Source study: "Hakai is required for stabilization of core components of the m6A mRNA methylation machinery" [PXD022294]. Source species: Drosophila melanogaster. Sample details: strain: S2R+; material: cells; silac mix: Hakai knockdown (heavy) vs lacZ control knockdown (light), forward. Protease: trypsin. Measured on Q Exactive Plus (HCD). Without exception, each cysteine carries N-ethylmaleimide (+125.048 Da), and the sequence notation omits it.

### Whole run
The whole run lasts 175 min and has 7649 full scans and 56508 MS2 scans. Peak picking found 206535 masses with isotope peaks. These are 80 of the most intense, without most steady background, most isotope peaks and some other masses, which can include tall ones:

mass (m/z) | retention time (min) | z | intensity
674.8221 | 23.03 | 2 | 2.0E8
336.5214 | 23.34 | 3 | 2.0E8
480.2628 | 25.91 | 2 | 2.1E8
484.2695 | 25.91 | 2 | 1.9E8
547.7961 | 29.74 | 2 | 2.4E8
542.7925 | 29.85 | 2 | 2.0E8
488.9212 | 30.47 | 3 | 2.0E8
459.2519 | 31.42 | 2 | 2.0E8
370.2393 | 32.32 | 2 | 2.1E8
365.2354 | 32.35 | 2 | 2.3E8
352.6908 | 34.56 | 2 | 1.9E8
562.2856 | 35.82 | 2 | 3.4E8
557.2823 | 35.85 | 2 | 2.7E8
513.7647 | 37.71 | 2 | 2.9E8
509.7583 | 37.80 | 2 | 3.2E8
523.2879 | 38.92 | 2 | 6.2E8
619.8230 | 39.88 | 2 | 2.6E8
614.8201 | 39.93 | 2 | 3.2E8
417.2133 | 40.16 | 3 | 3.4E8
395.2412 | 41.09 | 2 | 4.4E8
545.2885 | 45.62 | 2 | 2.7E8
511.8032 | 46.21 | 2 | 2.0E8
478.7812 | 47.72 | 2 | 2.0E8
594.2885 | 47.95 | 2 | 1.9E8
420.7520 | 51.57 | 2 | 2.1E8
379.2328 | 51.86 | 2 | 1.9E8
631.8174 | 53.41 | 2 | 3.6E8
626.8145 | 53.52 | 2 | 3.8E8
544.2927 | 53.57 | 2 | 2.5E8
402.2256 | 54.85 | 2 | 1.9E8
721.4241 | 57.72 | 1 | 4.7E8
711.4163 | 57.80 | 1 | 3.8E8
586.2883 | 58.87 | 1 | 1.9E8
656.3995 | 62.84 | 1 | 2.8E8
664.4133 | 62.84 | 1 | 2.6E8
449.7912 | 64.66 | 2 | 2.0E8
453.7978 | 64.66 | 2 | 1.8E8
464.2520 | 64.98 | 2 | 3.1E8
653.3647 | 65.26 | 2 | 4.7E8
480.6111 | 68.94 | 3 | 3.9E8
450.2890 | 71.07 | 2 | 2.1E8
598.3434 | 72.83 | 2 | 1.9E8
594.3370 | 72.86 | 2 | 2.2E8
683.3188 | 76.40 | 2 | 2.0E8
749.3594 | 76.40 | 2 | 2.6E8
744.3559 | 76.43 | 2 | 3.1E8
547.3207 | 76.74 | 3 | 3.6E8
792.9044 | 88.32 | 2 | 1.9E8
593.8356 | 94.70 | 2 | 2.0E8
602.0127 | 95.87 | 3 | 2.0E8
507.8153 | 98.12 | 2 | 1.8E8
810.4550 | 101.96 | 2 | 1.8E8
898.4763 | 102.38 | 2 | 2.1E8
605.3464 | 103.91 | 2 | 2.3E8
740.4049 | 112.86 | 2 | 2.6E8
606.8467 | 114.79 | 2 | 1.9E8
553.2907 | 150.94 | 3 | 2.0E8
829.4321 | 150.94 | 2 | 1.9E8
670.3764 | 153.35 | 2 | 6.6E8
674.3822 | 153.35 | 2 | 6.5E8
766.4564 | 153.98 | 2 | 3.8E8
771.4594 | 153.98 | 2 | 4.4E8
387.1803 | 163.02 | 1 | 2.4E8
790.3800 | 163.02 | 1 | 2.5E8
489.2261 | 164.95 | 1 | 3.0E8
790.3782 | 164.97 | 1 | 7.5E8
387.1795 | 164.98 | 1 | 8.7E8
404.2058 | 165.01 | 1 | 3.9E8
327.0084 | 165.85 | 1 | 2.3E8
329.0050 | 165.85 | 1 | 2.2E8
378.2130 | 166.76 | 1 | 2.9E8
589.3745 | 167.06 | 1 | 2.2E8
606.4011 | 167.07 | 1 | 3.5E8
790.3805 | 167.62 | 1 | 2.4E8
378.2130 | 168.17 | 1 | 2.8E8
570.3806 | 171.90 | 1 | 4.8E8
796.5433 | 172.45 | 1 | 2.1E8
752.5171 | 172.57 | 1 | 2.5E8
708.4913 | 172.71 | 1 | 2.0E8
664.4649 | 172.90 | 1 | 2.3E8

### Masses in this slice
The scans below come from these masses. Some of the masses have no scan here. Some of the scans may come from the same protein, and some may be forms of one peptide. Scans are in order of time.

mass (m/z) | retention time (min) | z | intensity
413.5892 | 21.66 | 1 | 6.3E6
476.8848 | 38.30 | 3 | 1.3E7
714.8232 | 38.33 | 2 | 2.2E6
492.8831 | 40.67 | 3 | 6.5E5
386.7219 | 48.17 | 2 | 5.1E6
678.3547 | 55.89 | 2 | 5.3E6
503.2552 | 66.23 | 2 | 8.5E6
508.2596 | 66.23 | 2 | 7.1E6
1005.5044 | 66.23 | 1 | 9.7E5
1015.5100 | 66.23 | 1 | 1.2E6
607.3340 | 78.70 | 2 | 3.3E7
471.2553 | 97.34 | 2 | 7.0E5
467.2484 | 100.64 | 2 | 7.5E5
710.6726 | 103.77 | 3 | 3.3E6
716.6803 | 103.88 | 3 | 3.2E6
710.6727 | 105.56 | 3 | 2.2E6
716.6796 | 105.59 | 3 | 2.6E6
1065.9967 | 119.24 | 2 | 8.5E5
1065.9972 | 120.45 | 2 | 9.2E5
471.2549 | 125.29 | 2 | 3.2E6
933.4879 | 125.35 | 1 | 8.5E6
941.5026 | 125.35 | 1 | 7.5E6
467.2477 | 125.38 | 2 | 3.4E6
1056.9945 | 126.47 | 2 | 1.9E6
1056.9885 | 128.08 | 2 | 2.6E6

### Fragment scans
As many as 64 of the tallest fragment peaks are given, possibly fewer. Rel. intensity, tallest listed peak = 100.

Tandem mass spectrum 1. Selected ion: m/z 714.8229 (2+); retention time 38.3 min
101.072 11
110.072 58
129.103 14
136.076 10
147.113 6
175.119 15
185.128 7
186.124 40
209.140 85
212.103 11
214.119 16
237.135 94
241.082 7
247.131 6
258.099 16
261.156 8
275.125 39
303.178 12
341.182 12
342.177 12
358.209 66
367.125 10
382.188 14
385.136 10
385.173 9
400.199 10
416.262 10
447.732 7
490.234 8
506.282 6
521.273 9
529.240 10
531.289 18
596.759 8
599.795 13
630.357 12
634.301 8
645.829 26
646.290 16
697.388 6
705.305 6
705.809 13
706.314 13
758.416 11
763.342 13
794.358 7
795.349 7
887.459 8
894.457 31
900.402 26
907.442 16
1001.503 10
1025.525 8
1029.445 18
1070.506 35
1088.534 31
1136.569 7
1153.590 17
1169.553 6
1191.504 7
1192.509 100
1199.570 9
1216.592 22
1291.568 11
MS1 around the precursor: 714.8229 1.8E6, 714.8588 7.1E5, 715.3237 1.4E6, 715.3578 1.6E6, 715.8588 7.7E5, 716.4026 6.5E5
What each peak is:
- 185.128: y1+ +R(+10)
- 634.301: y5+
- 763.342: y6+ +E
- 900.402: y7+ +H
- 1029.445: y8+ +E
- 1192.509: y9+ +Y
- 596.759: y9++
- 1291.568: y10+ +V
- 646.290: y10++
- 237.135: b2+ +HV
- 400.199: b3+ +Y
- 529.240: b4+ +E
- 795.349: b6+ +HE
- 382.188: b3-H2O+
- 209.140: a2+
- 706.314: precursor-NH3++
- 110.072: immonium H
- 136.076: immonium Y
Proposed peptide: HVYEHEFNMGR(+10) (0.99)

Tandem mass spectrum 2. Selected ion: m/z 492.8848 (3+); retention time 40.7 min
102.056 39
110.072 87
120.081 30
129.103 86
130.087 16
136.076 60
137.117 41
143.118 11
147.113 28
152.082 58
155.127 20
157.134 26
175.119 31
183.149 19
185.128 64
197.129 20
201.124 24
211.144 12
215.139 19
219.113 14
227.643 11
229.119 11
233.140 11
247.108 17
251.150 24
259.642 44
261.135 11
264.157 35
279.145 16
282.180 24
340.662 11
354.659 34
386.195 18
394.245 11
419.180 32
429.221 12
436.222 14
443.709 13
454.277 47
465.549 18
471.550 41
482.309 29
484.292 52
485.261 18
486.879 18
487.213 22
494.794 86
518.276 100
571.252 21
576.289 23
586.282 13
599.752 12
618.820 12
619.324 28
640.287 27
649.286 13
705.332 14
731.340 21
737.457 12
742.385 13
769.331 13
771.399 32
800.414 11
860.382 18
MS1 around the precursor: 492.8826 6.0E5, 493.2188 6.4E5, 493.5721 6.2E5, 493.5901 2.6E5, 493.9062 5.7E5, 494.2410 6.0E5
What each peak is:
- 175.119: y1+ +R
- 640.287: y5+
- 769.331: y6+ +E
- 599.752: y9++ +YEH
- 649.286: y10++ +V
- 279.145: b2+ +(ac)-HV
- 571.252: b4+ +YE
- 354.659: b5++ +H
- 419.180: b6++ +E
- 429.221: y4-CH4SO+
- 576.289: y5-CH4SO+
- 705.332: y6-CH4SO+
- 261.135: b2-H2O+
- 152.082: a1+
- 251.150: a2+
- 471.550: precursor-CH4SO+++
- 486.879: precursor-H2O+++
- 102.056: immonium E
- 110.072: immonium H
- 120.081: immonium F
- 136.076: immonium Y
- 487.213: precursor-H2O+++ iso1
Proposed peptide: (ac)-HVYEHEFNM(ox)GR (0.50)

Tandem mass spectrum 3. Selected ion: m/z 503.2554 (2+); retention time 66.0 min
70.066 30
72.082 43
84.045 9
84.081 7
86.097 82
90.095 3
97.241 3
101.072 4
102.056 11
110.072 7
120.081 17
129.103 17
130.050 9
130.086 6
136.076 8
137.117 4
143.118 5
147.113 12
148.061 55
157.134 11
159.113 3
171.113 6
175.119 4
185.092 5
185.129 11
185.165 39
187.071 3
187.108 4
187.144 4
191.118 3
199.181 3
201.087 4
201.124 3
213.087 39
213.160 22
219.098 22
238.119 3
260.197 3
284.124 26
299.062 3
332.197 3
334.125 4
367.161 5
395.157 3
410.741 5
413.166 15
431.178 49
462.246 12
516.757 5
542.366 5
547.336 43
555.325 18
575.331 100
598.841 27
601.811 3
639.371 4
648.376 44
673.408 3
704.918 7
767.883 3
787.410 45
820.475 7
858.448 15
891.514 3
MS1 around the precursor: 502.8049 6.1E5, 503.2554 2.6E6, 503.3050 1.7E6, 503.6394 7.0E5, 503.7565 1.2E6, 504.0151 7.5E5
What each peak is:
- 148.061: y1+ +E
- 219.098: y2+ +A
- 334.125: y3+ +D
- 431.178: y4+ +P
- 462.246: b4+
- 575.331: b5+ +I
- 787.410: b7+ +PD
- 858.448: b8+ +A
- 130.050: y1-H2O+
- 201.087: y2-H2O+
- 413.166: y4-H2O+
- 547.336: a5+
- 143.118: int. GI-CO
- 171.113: int. GI
- 185.092: int. PD-CO
- 187.071: int. DA
- 213.087: int. PD
- 284.124: int. PDA
- 70.066: immonium P
- 84.045: immonium E-H2O
- 86.097: immonium L/I
- 102.056: immonium E
- 120.081: immonium F
Proposed peptide: RTFGIPDAE (0.99)

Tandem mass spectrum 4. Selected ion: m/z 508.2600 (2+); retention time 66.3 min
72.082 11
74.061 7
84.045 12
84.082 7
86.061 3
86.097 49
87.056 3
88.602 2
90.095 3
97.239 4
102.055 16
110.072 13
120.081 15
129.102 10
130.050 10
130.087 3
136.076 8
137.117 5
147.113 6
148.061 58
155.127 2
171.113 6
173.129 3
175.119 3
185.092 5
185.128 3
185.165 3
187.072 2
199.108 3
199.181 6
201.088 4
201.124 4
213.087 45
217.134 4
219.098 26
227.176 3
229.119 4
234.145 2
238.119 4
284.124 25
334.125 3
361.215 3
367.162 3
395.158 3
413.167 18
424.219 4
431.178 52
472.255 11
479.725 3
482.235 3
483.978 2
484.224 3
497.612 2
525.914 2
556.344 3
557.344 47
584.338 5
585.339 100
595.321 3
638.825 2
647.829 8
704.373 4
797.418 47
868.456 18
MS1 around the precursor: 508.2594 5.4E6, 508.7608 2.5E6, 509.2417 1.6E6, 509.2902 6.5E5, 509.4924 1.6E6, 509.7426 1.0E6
Compared with scan 3, this peptide measures about 10.01 Da heavier. Shared peaks include scan 3's y1+, y2+, y3+ and y4+. Shifted by that mass: that scan's b4+ to 472.255, b5+ to 585.339, b7+ to 797.418, b8+ to 868.456.
What each peak is:
- 148.061: y1+ +E
- 219.098: y2+ +A
- 334.125: y3+ +D
- 431.178: y4+ +P
- 472.255: b4+
- 585.339: b5+ +I
- 797.418: b7+ +PD
- 868.456: b8+ +A
- 130.050: y1-H2O+
- 201.088: y2-H2O+
- 413.167: y4-H2O+
- 557.344: a5+
- 171.113: int. GI
- 185.092: int. PD-CO
- 187.072: int. DA
- 213.087: int. PD
- 284.124: int. PDA
- 74.061: immonium T
- 84.045: immonium E-H2O
- 86.097: immonium L/I
- 102.055: immonium E
- 120.081: immonium F
Proposed peptide: R(+10)TFGIPDAE (0.99)

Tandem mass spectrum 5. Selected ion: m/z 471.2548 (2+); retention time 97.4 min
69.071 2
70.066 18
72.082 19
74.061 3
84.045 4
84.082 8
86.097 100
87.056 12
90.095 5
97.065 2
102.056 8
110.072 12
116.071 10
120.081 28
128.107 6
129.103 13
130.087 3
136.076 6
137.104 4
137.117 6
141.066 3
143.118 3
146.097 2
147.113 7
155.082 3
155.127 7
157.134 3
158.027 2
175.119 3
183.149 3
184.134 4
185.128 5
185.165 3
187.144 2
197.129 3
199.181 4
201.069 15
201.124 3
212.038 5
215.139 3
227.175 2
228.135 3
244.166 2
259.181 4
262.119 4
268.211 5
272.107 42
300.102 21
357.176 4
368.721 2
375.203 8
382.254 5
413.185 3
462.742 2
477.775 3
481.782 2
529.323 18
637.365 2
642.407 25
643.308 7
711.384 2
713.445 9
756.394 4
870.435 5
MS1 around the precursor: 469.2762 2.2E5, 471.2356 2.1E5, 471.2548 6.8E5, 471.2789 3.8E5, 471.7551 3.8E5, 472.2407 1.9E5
What each peak is:
- 155.127: y1+ +K(+8)
- 268.211: y2+ +I
- 382.254: y3+ +N
- 529.323: y4+ +F
- 642.407: y5+ +I
- 713.445: y6+ +A
- 300.102: b2+ +CA
- 413.185: b3+ +I
- 137.117: y1-H2O+
- 201.069: a1+
- 272.107: a2+
- 462.742: precursor-NH3++
- 157.134: int. AI-CO
- 185.128: int. AI
- 228.135: int. NI
- 262.119: int. FN
- 375.203: int. IFN
- 86.097: immonium L/I
- 87.056: immonium N
- 120.081: immonium F
Proposed peptide: CAIFNIK(+8) (0.99)

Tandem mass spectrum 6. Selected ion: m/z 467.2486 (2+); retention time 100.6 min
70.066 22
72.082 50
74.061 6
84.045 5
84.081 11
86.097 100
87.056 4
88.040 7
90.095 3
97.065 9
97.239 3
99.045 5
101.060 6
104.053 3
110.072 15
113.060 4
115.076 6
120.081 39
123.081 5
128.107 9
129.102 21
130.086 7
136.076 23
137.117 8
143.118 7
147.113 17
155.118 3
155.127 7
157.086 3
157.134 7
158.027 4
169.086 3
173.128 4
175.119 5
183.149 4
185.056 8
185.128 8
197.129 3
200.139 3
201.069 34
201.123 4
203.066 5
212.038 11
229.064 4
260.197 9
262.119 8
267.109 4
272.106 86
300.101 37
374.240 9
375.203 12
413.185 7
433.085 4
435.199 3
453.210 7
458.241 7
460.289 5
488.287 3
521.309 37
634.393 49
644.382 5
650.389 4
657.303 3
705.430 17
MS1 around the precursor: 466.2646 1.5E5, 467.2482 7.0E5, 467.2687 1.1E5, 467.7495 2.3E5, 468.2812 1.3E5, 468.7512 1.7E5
Against scan 5, the neutral mass is about 8.01 Da lighter. Shared peaks include scan 5's b2+ and b3+. Moved by the same mass: that scan's y1+ to 147.113, y2+ to 260.197, y3+ to 374.240, y4+ to 521.309, y5+ to 634.393.
What each peak is:
- 147.113: y1+ +K
- 260.197: y2+ +I
- 374.240: y3+ +N
- 521.309: y4+ +F
- 634.393: y5+ +I
- 705.430: y6+ +A
- 300.101: b2+ +CA
- 413.185: b3+ +I
- 129.102: y1-H2O+
- 130.086: y1-NH3+
- 201.069: a1+
- 272.106: a2+
- 458.241: precursor-H2O++
- 157.134: int. AI-CO
- 185.128: int. AI
- 262.119: int. FN
- 375.203: int. IFN
- 488.287: int. IFNI
- 84.081: immonium K-NH3
- 86.097: immonium L/I
- 87.056: immonium N
- 120.081: immonium F
Proposed peptide: CAIFNIK (0.99)

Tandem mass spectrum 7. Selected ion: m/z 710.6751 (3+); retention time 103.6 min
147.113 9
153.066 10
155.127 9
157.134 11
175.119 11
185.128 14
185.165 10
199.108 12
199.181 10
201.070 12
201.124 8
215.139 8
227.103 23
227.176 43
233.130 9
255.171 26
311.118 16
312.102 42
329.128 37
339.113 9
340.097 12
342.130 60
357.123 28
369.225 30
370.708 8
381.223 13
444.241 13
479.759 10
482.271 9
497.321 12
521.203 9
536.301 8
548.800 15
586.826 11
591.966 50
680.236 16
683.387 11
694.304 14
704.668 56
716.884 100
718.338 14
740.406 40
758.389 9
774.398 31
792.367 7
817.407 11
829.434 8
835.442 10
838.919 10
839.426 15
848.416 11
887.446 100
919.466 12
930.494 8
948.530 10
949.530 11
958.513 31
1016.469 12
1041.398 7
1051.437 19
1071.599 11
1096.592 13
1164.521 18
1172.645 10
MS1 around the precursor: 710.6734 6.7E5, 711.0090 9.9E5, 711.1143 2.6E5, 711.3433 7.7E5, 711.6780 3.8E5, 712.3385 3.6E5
What each peak is:
- 175.119: y1+ +R
- 369.225: y3+ +PP
- 497.321: y4+ +K
- 683.387: y6+ +GE
- 740.406: y7+ +G
- 370.708: y7++
- 444.241: y8++ +F
- 958.513: y9+ +A
- 479.759: y9++
- 1071.599: y10+ +L
- 536.301: y10++
- 1172.645: y11+ +T
- 586.826: y11++
- 716.884: y13++ +PY
- 774.398: y14++ +D
- 838.919: y15++ +E
- 887.446: y16++ +P
- 591.966: y16+++
- 357.123: b2+ +QC
- 339.113: b2-H2O+
- 340.097: b2-NH3+
- 680.236: b5-H2O+
- 1041.398: b8-H2O+
- 329.128: a2+
- 704.668: precursor-H2O+++
- 157.134: int. LA-CO
- 185.128: int. LA
- 199.108: int. PE-CO
- 215.139: int. TL
- 227.103: int. PE
- 342.130: int. PED
- 839.426: y15++ iso1
Proposed peptide: QCPEDPYTLAFGGEKPPR (0.99)

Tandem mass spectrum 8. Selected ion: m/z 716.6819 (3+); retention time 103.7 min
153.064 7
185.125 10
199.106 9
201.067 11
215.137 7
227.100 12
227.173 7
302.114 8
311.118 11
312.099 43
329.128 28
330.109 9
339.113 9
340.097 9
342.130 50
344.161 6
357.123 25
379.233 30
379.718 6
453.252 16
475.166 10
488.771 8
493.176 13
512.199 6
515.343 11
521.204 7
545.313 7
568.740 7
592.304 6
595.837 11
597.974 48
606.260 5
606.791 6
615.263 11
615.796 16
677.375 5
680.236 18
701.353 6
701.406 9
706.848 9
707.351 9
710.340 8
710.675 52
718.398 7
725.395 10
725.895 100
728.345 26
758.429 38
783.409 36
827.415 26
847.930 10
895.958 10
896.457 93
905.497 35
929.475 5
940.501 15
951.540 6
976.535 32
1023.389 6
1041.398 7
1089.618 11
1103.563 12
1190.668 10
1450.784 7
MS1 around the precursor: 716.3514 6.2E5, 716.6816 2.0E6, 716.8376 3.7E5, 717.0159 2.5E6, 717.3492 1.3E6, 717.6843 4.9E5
Relative to scan 7, this peptide measures about 18.02 Da heavier. Shared peaks include that scan's b2+. Moved by the same mass, divided by the ion's charge: that scan's y4+ to 515.343, y6+ to 701.406, y7+ to 758.429, y7++ to 379.718, y8++ to 453.252.
What each peak is:
- 185.125: y1+ +R(+10)
- 379.233: y3+ +PP
- 515.343: y4+ +K(+8)
- 701.406: y6+ +GE
- 758.429: y7+ +G
- 379.718: y7++
- 905.497: y8+ +F
- 453.252: y8++
- 976.535: y9+ +A
- 488.771: y9++
- 1089.618: y10+ +L
- 545.313: y10++
- 1190.668: y11+ +T
- 595.837: y11++
- 677.375: y12++ +Y
- 1450.784: y13+ +P
- 725.895: y13++
- 783.409: y14++ +D
- 847.930: y15++ +E
- 896.457: y16++ +P
- 597.974: y16+++
- 357.123: b2+ +QC
- 339.113: b2-H2O+
- 340.097: b2-NH3+
- 680.236: b5-H2O+
- 1041.398: b8-H2O+
- 329.128: a2+
- 710.675: precursor-H2O+++
- 342.130: int. PED
Proposed peptide: QCPEDPYTLAFGGEK(+8)PPR(+10) (0.99)

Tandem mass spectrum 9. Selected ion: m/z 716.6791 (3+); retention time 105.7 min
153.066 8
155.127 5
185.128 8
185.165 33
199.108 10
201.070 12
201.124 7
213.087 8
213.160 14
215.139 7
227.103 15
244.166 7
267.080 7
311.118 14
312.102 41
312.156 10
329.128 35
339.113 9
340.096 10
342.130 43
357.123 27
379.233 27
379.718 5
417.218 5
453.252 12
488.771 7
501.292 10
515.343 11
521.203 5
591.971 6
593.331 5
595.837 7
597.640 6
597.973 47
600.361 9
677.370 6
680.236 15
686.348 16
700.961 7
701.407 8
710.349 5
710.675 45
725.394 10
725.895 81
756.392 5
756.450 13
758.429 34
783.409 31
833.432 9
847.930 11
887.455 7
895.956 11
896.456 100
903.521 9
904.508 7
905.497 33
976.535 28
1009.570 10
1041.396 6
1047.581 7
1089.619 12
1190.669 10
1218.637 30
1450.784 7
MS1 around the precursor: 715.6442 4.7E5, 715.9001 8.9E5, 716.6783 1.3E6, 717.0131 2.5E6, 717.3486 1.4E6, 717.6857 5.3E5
Same precursor as scan 8, but 2 min later. Recurring here: that scan's y11++, y12++, y13+, y13++, y14++, y15++, y16++ and y16+++.
What each peak is:
- 185.128: y1+ +R(+10)
- 379.233: y3+ +PP
- 515.343: y4+ +K(+8)
- 701.407: y6+ +GE
- 758.429: y7+ +G
- 379.718: y7++
- 905.497: y8+ +F
- 453.252: y8++
- 976.535: y9+ +A
- 488.771: y9++
- 1089.619: y10+ +L
- 1190.669: y11+ +T
- 595.837: y11++
- 677.370: y12++ +Y
- 1450.784: y13+ +P
- 725.895: y13++
- 783.409: y14++ +D
- 847.930: y15++ +E
- 896.456: y16++ +P
- 597.973: y16+++
- 357.123: b2+ +QC
- 887.455: y16-H2O++
- 339.113: b2-H2O+
- 340.096: b2-NH3+
- 680.236: b5-H2O+
- 1041.396: b8-H2O+
- 329.128: a2+
- 710.675: precursor-H2O+++
- 199.108: int. PE-CO
- 213.087: int. DP
- 215.139: int. TL
- 227.103: int. PE
- 342.130: int. PED
Proposed peptide: QCPEDPYTLAFGGEK(+8)PPR(+10) (0.99)

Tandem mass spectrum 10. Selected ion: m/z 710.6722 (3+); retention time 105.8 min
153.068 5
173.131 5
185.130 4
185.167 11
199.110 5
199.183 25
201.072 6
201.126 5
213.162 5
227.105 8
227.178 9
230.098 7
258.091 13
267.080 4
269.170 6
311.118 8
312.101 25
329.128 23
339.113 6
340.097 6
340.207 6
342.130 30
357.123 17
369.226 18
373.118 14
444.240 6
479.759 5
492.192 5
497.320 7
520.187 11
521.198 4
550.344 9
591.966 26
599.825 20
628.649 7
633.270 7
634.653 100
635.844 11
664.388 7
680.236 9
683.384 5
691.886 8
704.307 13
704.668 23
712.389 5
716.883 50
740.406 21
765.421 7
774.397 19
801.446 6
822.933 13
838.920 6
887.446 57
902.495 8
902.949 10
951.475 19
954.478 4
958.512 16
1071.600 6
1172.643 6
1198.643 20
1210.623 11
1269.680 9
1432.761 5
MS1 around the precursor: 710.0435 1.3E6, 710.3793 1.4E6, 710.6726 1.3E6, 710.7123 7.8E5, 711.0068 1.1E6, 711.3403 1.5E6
The same precursor as scan 7, but 2 min later. Recurring here: scan 7's y9++, y10+, y11+, y13++, y14++, y15++, y16++ and y16+++.
What each peak is:
- 369.226: y3+ +PPR
- 497.320: y4+ +K
- 683.384: y6+ +GE
- 740.406: y7+ +G
- 444.240: y8++ +F
- 958.512: y9+ +A
- 479.759: y9++
- 1071.600: y10+ +L
- 1172.643: y11+ +T
- 1432.761: y13+ +PY
- 716.883: y13++
- 774.397: y14++ +D
- 838.920: y15++ +E
- 887.446: y16++ +P
- 591.966: y16+++
- 357.123: b2+ +QC
- 339.113: b2-H2O+
- 340.097: b2-NH3+
- 680.236: b5-H2O+
- 329.128: a2+
- 704.668: precursor-H2O+++
- 342.130: int. PED
Proposed peptide: QCPEDPYTLAFGGEKPPR (0.99)

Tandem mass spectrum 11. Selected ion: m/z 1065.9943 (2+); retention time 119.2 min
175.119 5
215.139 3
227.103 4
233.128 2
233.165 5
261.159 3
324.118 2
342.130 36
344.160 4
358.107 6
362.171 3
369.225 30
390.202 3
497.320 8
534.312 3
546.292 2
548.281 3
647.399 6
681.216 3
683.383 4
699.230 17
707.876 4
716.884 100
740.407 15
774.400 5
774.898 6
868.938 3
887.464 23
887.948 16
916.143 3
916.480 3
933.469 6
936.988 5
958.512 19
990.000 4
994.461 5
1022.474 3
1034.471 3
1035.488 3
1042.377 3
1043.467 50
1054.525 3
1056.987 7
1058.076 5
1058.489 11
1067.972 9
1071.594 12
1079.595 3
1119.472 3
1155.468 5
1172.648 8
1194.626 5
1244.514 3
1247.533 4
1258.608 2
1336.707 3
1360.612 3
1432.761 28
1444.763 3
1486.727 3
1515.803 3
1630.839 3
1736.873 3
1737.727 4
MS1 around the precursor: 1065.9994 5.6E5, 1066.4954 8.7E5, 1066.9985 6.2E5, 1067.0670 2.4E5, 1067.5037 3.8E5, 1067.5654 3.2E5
Against scan 7, the neutral mass is about 0.97 Da heavier. Shared peaks include that scan's y4+, y6+, y7+, y9+, y10+, y11+, y13++ and y14++.
What each peak is:
- 175.119: y1+ +R
- 369.225: y3+ +PP
- 497.320: y4+ +K
- 683.383: y6+ +GE
- 740.407: y7+ +G
- 958.512: y9+ +AF
- 1071.594: y10+ +L
- 1172.648: y11+ +T
- 1432.761: y13+ +PY
- 716.884: y13++
- 774.400: y14++ +D
- 358.107: b2+ +Q(deam)C
- 699.230: b5+ +PED
- 1244.514: b10+
- 707.876: y13-H2O++
- 681.216: b5-H2O+
- 1042.377: b8-H2O+
- 1155.468: b9-H2O+
- 1056.987: precursor-H2O++
- 215.139: int. TL
- 227.103: int. PE
- 324.118: int. PED-H2O
- 342.130: int. PED
- 344.160: int. PYT-H2O
- 362.171: int. PYT
- 546.292: int. PYTLA
- 774.898: y14++ iso1
Proposed peptide: Q(deam)CPEDPYTLAFGGEKPPR (0.98)

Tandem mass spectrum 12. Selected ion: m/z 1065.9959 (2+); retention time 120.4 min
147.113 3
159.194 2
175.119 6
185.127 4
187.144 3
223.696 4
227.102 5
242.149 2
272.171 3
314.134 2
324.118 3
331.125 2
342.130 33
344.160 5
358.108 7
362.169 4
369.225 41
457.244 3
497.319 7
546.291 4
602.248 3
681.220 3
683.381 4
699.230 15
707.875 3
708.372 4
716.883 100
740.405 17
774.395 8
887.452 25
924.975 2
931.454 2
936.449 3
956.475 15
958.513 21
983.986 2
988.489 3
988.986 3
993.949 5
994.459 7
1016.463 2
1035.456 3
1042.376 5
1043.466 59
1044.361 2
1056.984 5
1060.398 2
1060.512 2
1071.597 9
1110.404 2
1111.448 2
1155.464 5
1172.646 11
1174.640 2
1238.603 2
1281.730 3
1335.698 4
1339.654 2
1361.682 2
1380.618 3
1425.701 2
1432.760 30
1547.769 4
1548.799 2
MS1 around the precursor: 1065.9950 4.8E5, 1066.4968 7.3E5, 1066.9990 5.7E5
Same precursor as scan 11. Recurring here: that scan's y6+, y7+, y9+, y10+, y11+, y13+, y13++ and y14++.
What each peak is:
- 175.119: y1+ +R
- 272.171: y2+ +P
- 369.225: y3+ +P
- 497.319: y4+ +K
- 683.381: y6+ +GE
- 740.405: y7+ +G
- 958.513: y9+ +AF
- 1071.597: y10+ +L
- 1172.646: y11+ +T
- 1335.698: y12+ +Y
- 1432.760: y13+ +P
- 716.883: y13++
- 774.395: y14++ +D
- 887.452: y16++ +PE
- 358.108: b2+ +Q(deam)C
- 699.230: b5+ +PED
- 1060.398: b8+ +PYT
- 707.875: y13-H2O++
- 708.372: y13-NH3++
- 681.220: b5-H2O+
- 1042.376: b8-H2O+
- 1155.464: b9-H2O+
- 1056.984: precursor-H2O++
- 185.127: int. LA
- 227.102: int. PE
- 324.118: int. PED-H2O
- 342.130: int. PED
- 344.160: int. PYT-H2O
- 362.169: int. PYT
- 546.291: int. PYTLA
- 602.248: int. PEDPY
Proposed peptide: Q(deam)CPEDPYTLAFGGEKPPR (0.99)

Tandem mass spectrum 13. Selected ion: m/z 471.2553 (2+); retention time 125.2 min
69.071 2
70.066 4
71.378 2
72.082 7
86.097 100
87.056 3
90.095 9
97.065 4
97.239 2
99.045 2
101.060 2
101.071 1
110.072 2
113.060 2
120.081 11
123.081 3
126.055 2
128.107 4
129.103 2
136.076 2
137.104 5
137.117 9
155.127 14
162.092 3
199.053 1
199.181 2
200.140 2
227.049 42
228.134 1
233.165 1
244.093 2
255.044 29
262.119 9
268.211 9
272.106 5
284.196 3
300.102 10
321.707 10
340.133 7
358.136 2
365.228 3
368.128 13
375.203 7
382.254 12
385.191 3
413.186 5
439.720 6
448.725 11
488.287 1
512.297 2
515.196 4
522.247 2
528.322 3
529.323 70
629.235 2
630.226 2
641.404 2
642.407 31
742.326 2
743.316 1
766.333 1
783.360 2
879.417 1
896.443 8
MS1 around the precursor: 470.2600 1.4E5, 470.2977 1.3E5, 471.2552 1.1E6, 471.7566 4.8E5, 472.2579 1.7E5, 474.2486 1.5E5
The same precursor as scan 5, but 28 min later. Shared peaks include that scan's b2+, b3+, y1+, y2+, y3+, y4+ and y5+.
What each peak is:
- 155.127: y1+ +K(+8)
- 268.211: y2+ +I
- 382.254: y3+ +N
- 529.323: y4+ +F
- 642.407: y5+ +I
- 321.707: y5++
- 300.102: b2+ +CA
- 413.186: b3+ +I
- 137.117: y1-H2O+
- 365.228: y3-NH3+
- 512.297: y4-NH3+
- 272.106: a2+
- 385.191: a3+
- 200.140: int. NI-CO
- 228.134: int. NI
- 262.119: int. FN
- 375.203: int. IFN
- 488.287: int. IFNI
- 86.097: immonium L/I
- 87.056: immonium N
- 120.081: immonium F
Proposed peptide: CAIFNIK(+8) (0.98)

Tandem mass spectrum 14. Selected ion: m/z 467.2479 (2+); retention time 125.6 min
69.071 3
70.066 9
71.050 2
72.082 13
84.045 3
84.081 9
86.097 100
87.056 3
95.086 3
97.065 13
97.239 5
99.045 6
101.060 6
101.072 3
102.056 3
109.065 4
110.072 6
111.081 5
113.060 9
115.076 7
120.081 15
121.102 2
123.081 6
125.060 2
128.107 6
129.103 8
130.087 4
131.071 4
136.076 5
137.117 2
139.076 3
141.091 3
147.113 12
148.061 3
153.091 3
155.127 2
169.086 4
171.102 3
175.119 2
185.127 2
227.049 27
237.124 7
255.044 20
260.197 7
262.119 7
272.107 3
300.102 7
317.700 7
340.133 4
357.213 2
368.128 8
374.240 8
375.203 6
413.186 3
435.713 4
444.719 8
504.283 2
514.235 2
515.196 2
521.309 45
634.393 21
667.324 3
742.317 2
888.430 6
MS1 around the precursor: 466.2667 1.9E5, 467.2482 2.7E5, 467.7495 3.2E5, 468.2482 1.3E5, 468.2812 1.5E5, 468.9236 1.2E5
Same precursor as scan 6, but 25 min later. Recurring here: scan 6's b2+, b3+, y1+, y2+, y3+, y4+ and y5+.
What each peak is:
- 147.113: y1+ +K
- 260.197: y2+ +I
- 374.240: y3+ +N
- 521.309: y4+ +F
- 634.393: y5+ +I
- 317.700: y5++
- 300.102: b2+ +CA
- 413.186: b3+ +I
- 129.103: y1-H2O+
- 130.087: y1-NH3+
- 357.213: y3-NH3+
- 504.283: y4-NH3+
- 272.107: a2+
- 185.127: int. AI
- 262.119: int. FN
- 375.203: int. IFN
- 84.081: immonium K-NH3
- 86.097: immonium L/I
- 87.056: immonium N
- 120.081: immonium F
Proposed peptide: CAIFNIK (0.99)

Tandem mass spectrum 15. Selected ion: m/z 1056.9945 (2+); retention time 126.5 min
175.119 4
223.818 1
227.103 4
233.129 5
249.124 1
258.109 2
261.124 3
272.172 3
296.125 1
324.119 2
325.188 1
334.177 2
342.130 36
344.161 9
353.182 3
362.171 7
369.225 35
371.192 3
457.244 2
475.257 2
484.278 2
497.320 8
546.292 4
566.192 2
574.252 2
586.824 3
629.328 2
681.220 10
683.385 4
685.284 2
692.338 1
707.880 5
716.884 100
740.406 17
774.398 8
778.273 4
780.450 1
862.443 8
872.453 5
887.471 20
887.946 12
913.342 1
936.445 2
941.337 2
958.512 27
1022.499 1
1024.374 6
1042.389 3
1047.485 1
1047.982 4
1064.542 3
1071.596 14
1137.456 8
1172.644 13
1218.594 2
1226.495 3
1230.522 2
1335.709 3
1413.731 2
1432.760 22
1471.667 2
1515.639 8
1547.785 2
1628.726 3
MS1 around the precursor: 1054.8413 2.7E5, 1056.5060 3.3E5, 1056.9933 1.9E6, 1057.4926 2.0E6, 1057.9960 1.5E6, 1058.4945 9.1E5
Compared with scan 10, the neutral mass is about 17.02 Da lighter. Recurring here: that scan's y6+, y7+, y9+, y10+, y11+, y13+, y13++ and y14++.
What each peak is:
- 175.119: y1+ +R
- 272.172: y2+ +P
- 369.225: y3+ +P
- 497.320: y4+ +K
- 683.385: y6+ +GE
- 740.406: y7+ +G
- 887.471: y8+ +F
- 958.512: y9+ +A
- 1071.596: y10+ +L
- 1172.644: y11+ +T
- 586.824: y11++
- 1335.709: y12+ +Y
- 1432.760: y13+ +P
- 716.884: y13++
- 1547.785: y14+ +D
- 774.398: y14++
- 566.192: b4+
- 681.220: b5+ +D
- 778.273: b6+ +P
- 941.337: b7+ +Y
- 1042.389: b8+ +T
- 1226.495: b10+ +LA
- 707.880: y13-H2O++
- 1024.374: b8-H2O+
- 1137.456: b9-H2O+
- 913.342: a7+
- 1047.982: precursor-H2O++
- 227.103: int. PE
- 233.129: int. PY-CO
- 261.124: int. PY
- 324.119: int. PED-H2O
- 342.130: int. PED
- 344.161: int. PYT-H2O
- 362.171: int. PYT
- 475.257: int. PYTL
- 546.292: int. PYTLA
Proposed peptide: (pyro)-QCPEDPYTLAFGGEKPPR (0.99)
Probable co-eluting peptide: EQLILPEDDNFFASGSSSR [z=2] - b2+ 258.109, b3+ 371.192, b4+ 484.278, y14+ 1515.639, y15+ 1628.726

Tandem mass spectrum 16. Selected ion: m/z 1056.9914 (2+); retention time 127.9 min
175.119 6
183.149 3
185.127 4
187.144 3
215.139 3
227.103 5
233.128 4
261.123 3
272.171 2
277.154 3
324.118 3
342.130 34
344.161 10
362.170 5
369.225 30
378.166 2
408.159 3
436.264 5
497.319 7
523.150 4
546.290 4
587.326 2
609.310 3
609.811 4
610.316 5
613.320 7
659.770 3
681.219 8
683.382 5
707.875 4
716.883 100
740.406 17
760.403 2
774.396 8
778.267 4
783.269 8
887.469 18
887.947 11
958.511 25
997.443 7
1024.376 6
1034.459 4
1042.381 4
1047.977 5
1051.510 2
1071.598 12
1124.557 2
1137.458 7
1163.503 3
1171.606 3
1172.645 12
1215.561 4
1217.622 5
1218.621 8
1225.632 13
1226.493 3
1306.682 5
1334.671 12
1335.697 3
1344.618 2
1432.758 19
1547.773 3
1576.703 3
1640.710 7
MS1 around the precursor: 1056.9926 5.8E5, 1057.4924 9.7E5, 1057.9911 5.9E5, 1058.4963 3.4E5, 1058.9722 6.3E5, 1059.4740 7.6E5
The same precursor as scan 15. The peaks in common include that scan's y9+, y10+, y11+, y12+, y13+, y13++, y14+ and y14++.
What each peak is:
- 175.119: y1+ +R
- 272.171: y2+ +P
- 369.225: y3+ +P
- 497.319: y4+ +K
- 683.382: y6+ +GE
- 740.406: y7+ +G
- 887.469: y8+ +F
- 958.511: y9+ +A
- 1071.598: y10+ +L
- 1172.645: y11+ +T
- 1335.697: y12+ +Y
- 1432.758: y13+ +P
- 716.883: y13++
- 1547.773: y14+ +D
- 774.396: y14++
- 681.219: b5+
- 778.267: b6+ +P
- 1042.381: b8+ +YT
- 1226.493: b10+ +LA
- 707.875: y13-H2O++
- 1024.376: b8-H2O+
- 1137.458: b9-H2O+
- 1047.977: precursor-H2O++
- 185.127: int. LA
- 187.144: int. TL-CO
- 215.139: int. TL
- 227.103: int. PE
- 233.128: int. PY-CO
- 261.123: int. PY
- 324.118: int. PED-H2O
- 342.130: int. PED
- 344.161: int. PYT-H2O
- 362.170: int. PYT
- 546.290: int. PYTLA
Proposed peptide: (pyro)-QCPEDPYTLAFGGEKPPR (0.99)

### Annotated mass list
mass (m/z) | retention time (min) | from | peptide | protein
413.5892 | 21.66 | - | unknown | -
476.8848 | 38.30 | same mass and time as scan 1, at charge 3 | HVYEHEFNMGR(+10) | nclb
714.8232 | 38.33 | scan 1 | HVYEHEFNMGR(+10) | nclb
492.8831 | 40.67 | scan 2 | (ac)-HVYEHEFNM(ox)GR (uncertain) | nclb, if the peptide is right
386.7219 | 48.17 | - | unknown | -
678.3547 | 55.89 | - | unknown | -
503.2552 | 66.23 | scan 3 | RTFGIPDAE | nclb
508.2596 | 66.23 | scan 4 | R(+10)TFGIPDAE | nclb
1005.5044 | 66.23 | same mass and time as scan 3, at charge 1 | RTFGIPDAE | nclb
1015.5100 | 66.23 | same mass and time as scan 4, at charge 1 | R(+10)TFGIPDAE | nclb
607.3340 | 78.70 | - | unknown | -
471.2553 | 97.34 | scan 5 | CAIFNIK(+8) | nclb
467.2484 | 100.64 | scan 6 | CAIFNIK | nclb
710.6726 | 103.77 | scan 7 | QCPEDPYTLAFGGEKPPR | nclb
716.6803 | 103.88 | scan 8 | QCPEDPYTLAFGGEK(+8)PPR(+10) | nclb
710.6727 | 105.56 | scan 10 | QCPEDPYTLAFGGEKPPR | nclb
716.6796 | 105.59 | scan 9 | QCPEDPYTLAFGGEK(+8)PPR(+10) | nclb
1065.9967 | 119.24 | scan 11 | Q(deam)CPEDPYTLAFGGEKPPR | nclb
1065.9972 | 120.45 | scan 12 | Q(deam)CPEDPYTLAFGGEKPPR | nclb
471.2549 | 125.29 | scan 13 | CAIFNIK(+8) | nclb
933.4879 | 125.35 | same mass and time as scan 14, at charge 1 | CAIFNIK | nclb
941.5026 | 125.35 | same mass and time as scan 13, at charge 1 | CAIFNIK(+8) | nclb
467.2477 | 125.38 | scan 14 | CAIFNIK | nclb
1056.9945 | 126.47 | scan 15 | (pyro)-QCPEDPYTLAFGGEKPPR | nclb
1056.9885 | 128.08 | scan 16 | (pyro)-QCPEDPYTLAFGGEKPPR | nclb

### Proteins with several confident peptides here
- Scans 1, 3, 4, 5, 6, 7, 8, 9, 10, 11, 12, 13, 14, 15 and 16: 4 peptides of Periodic tryptophan protein 1 homolog (nclb, A1Z8D0). These scans cover residues 404-414, 420-444 and 451-459 of its 459 residues. Scan 2 may belong here too.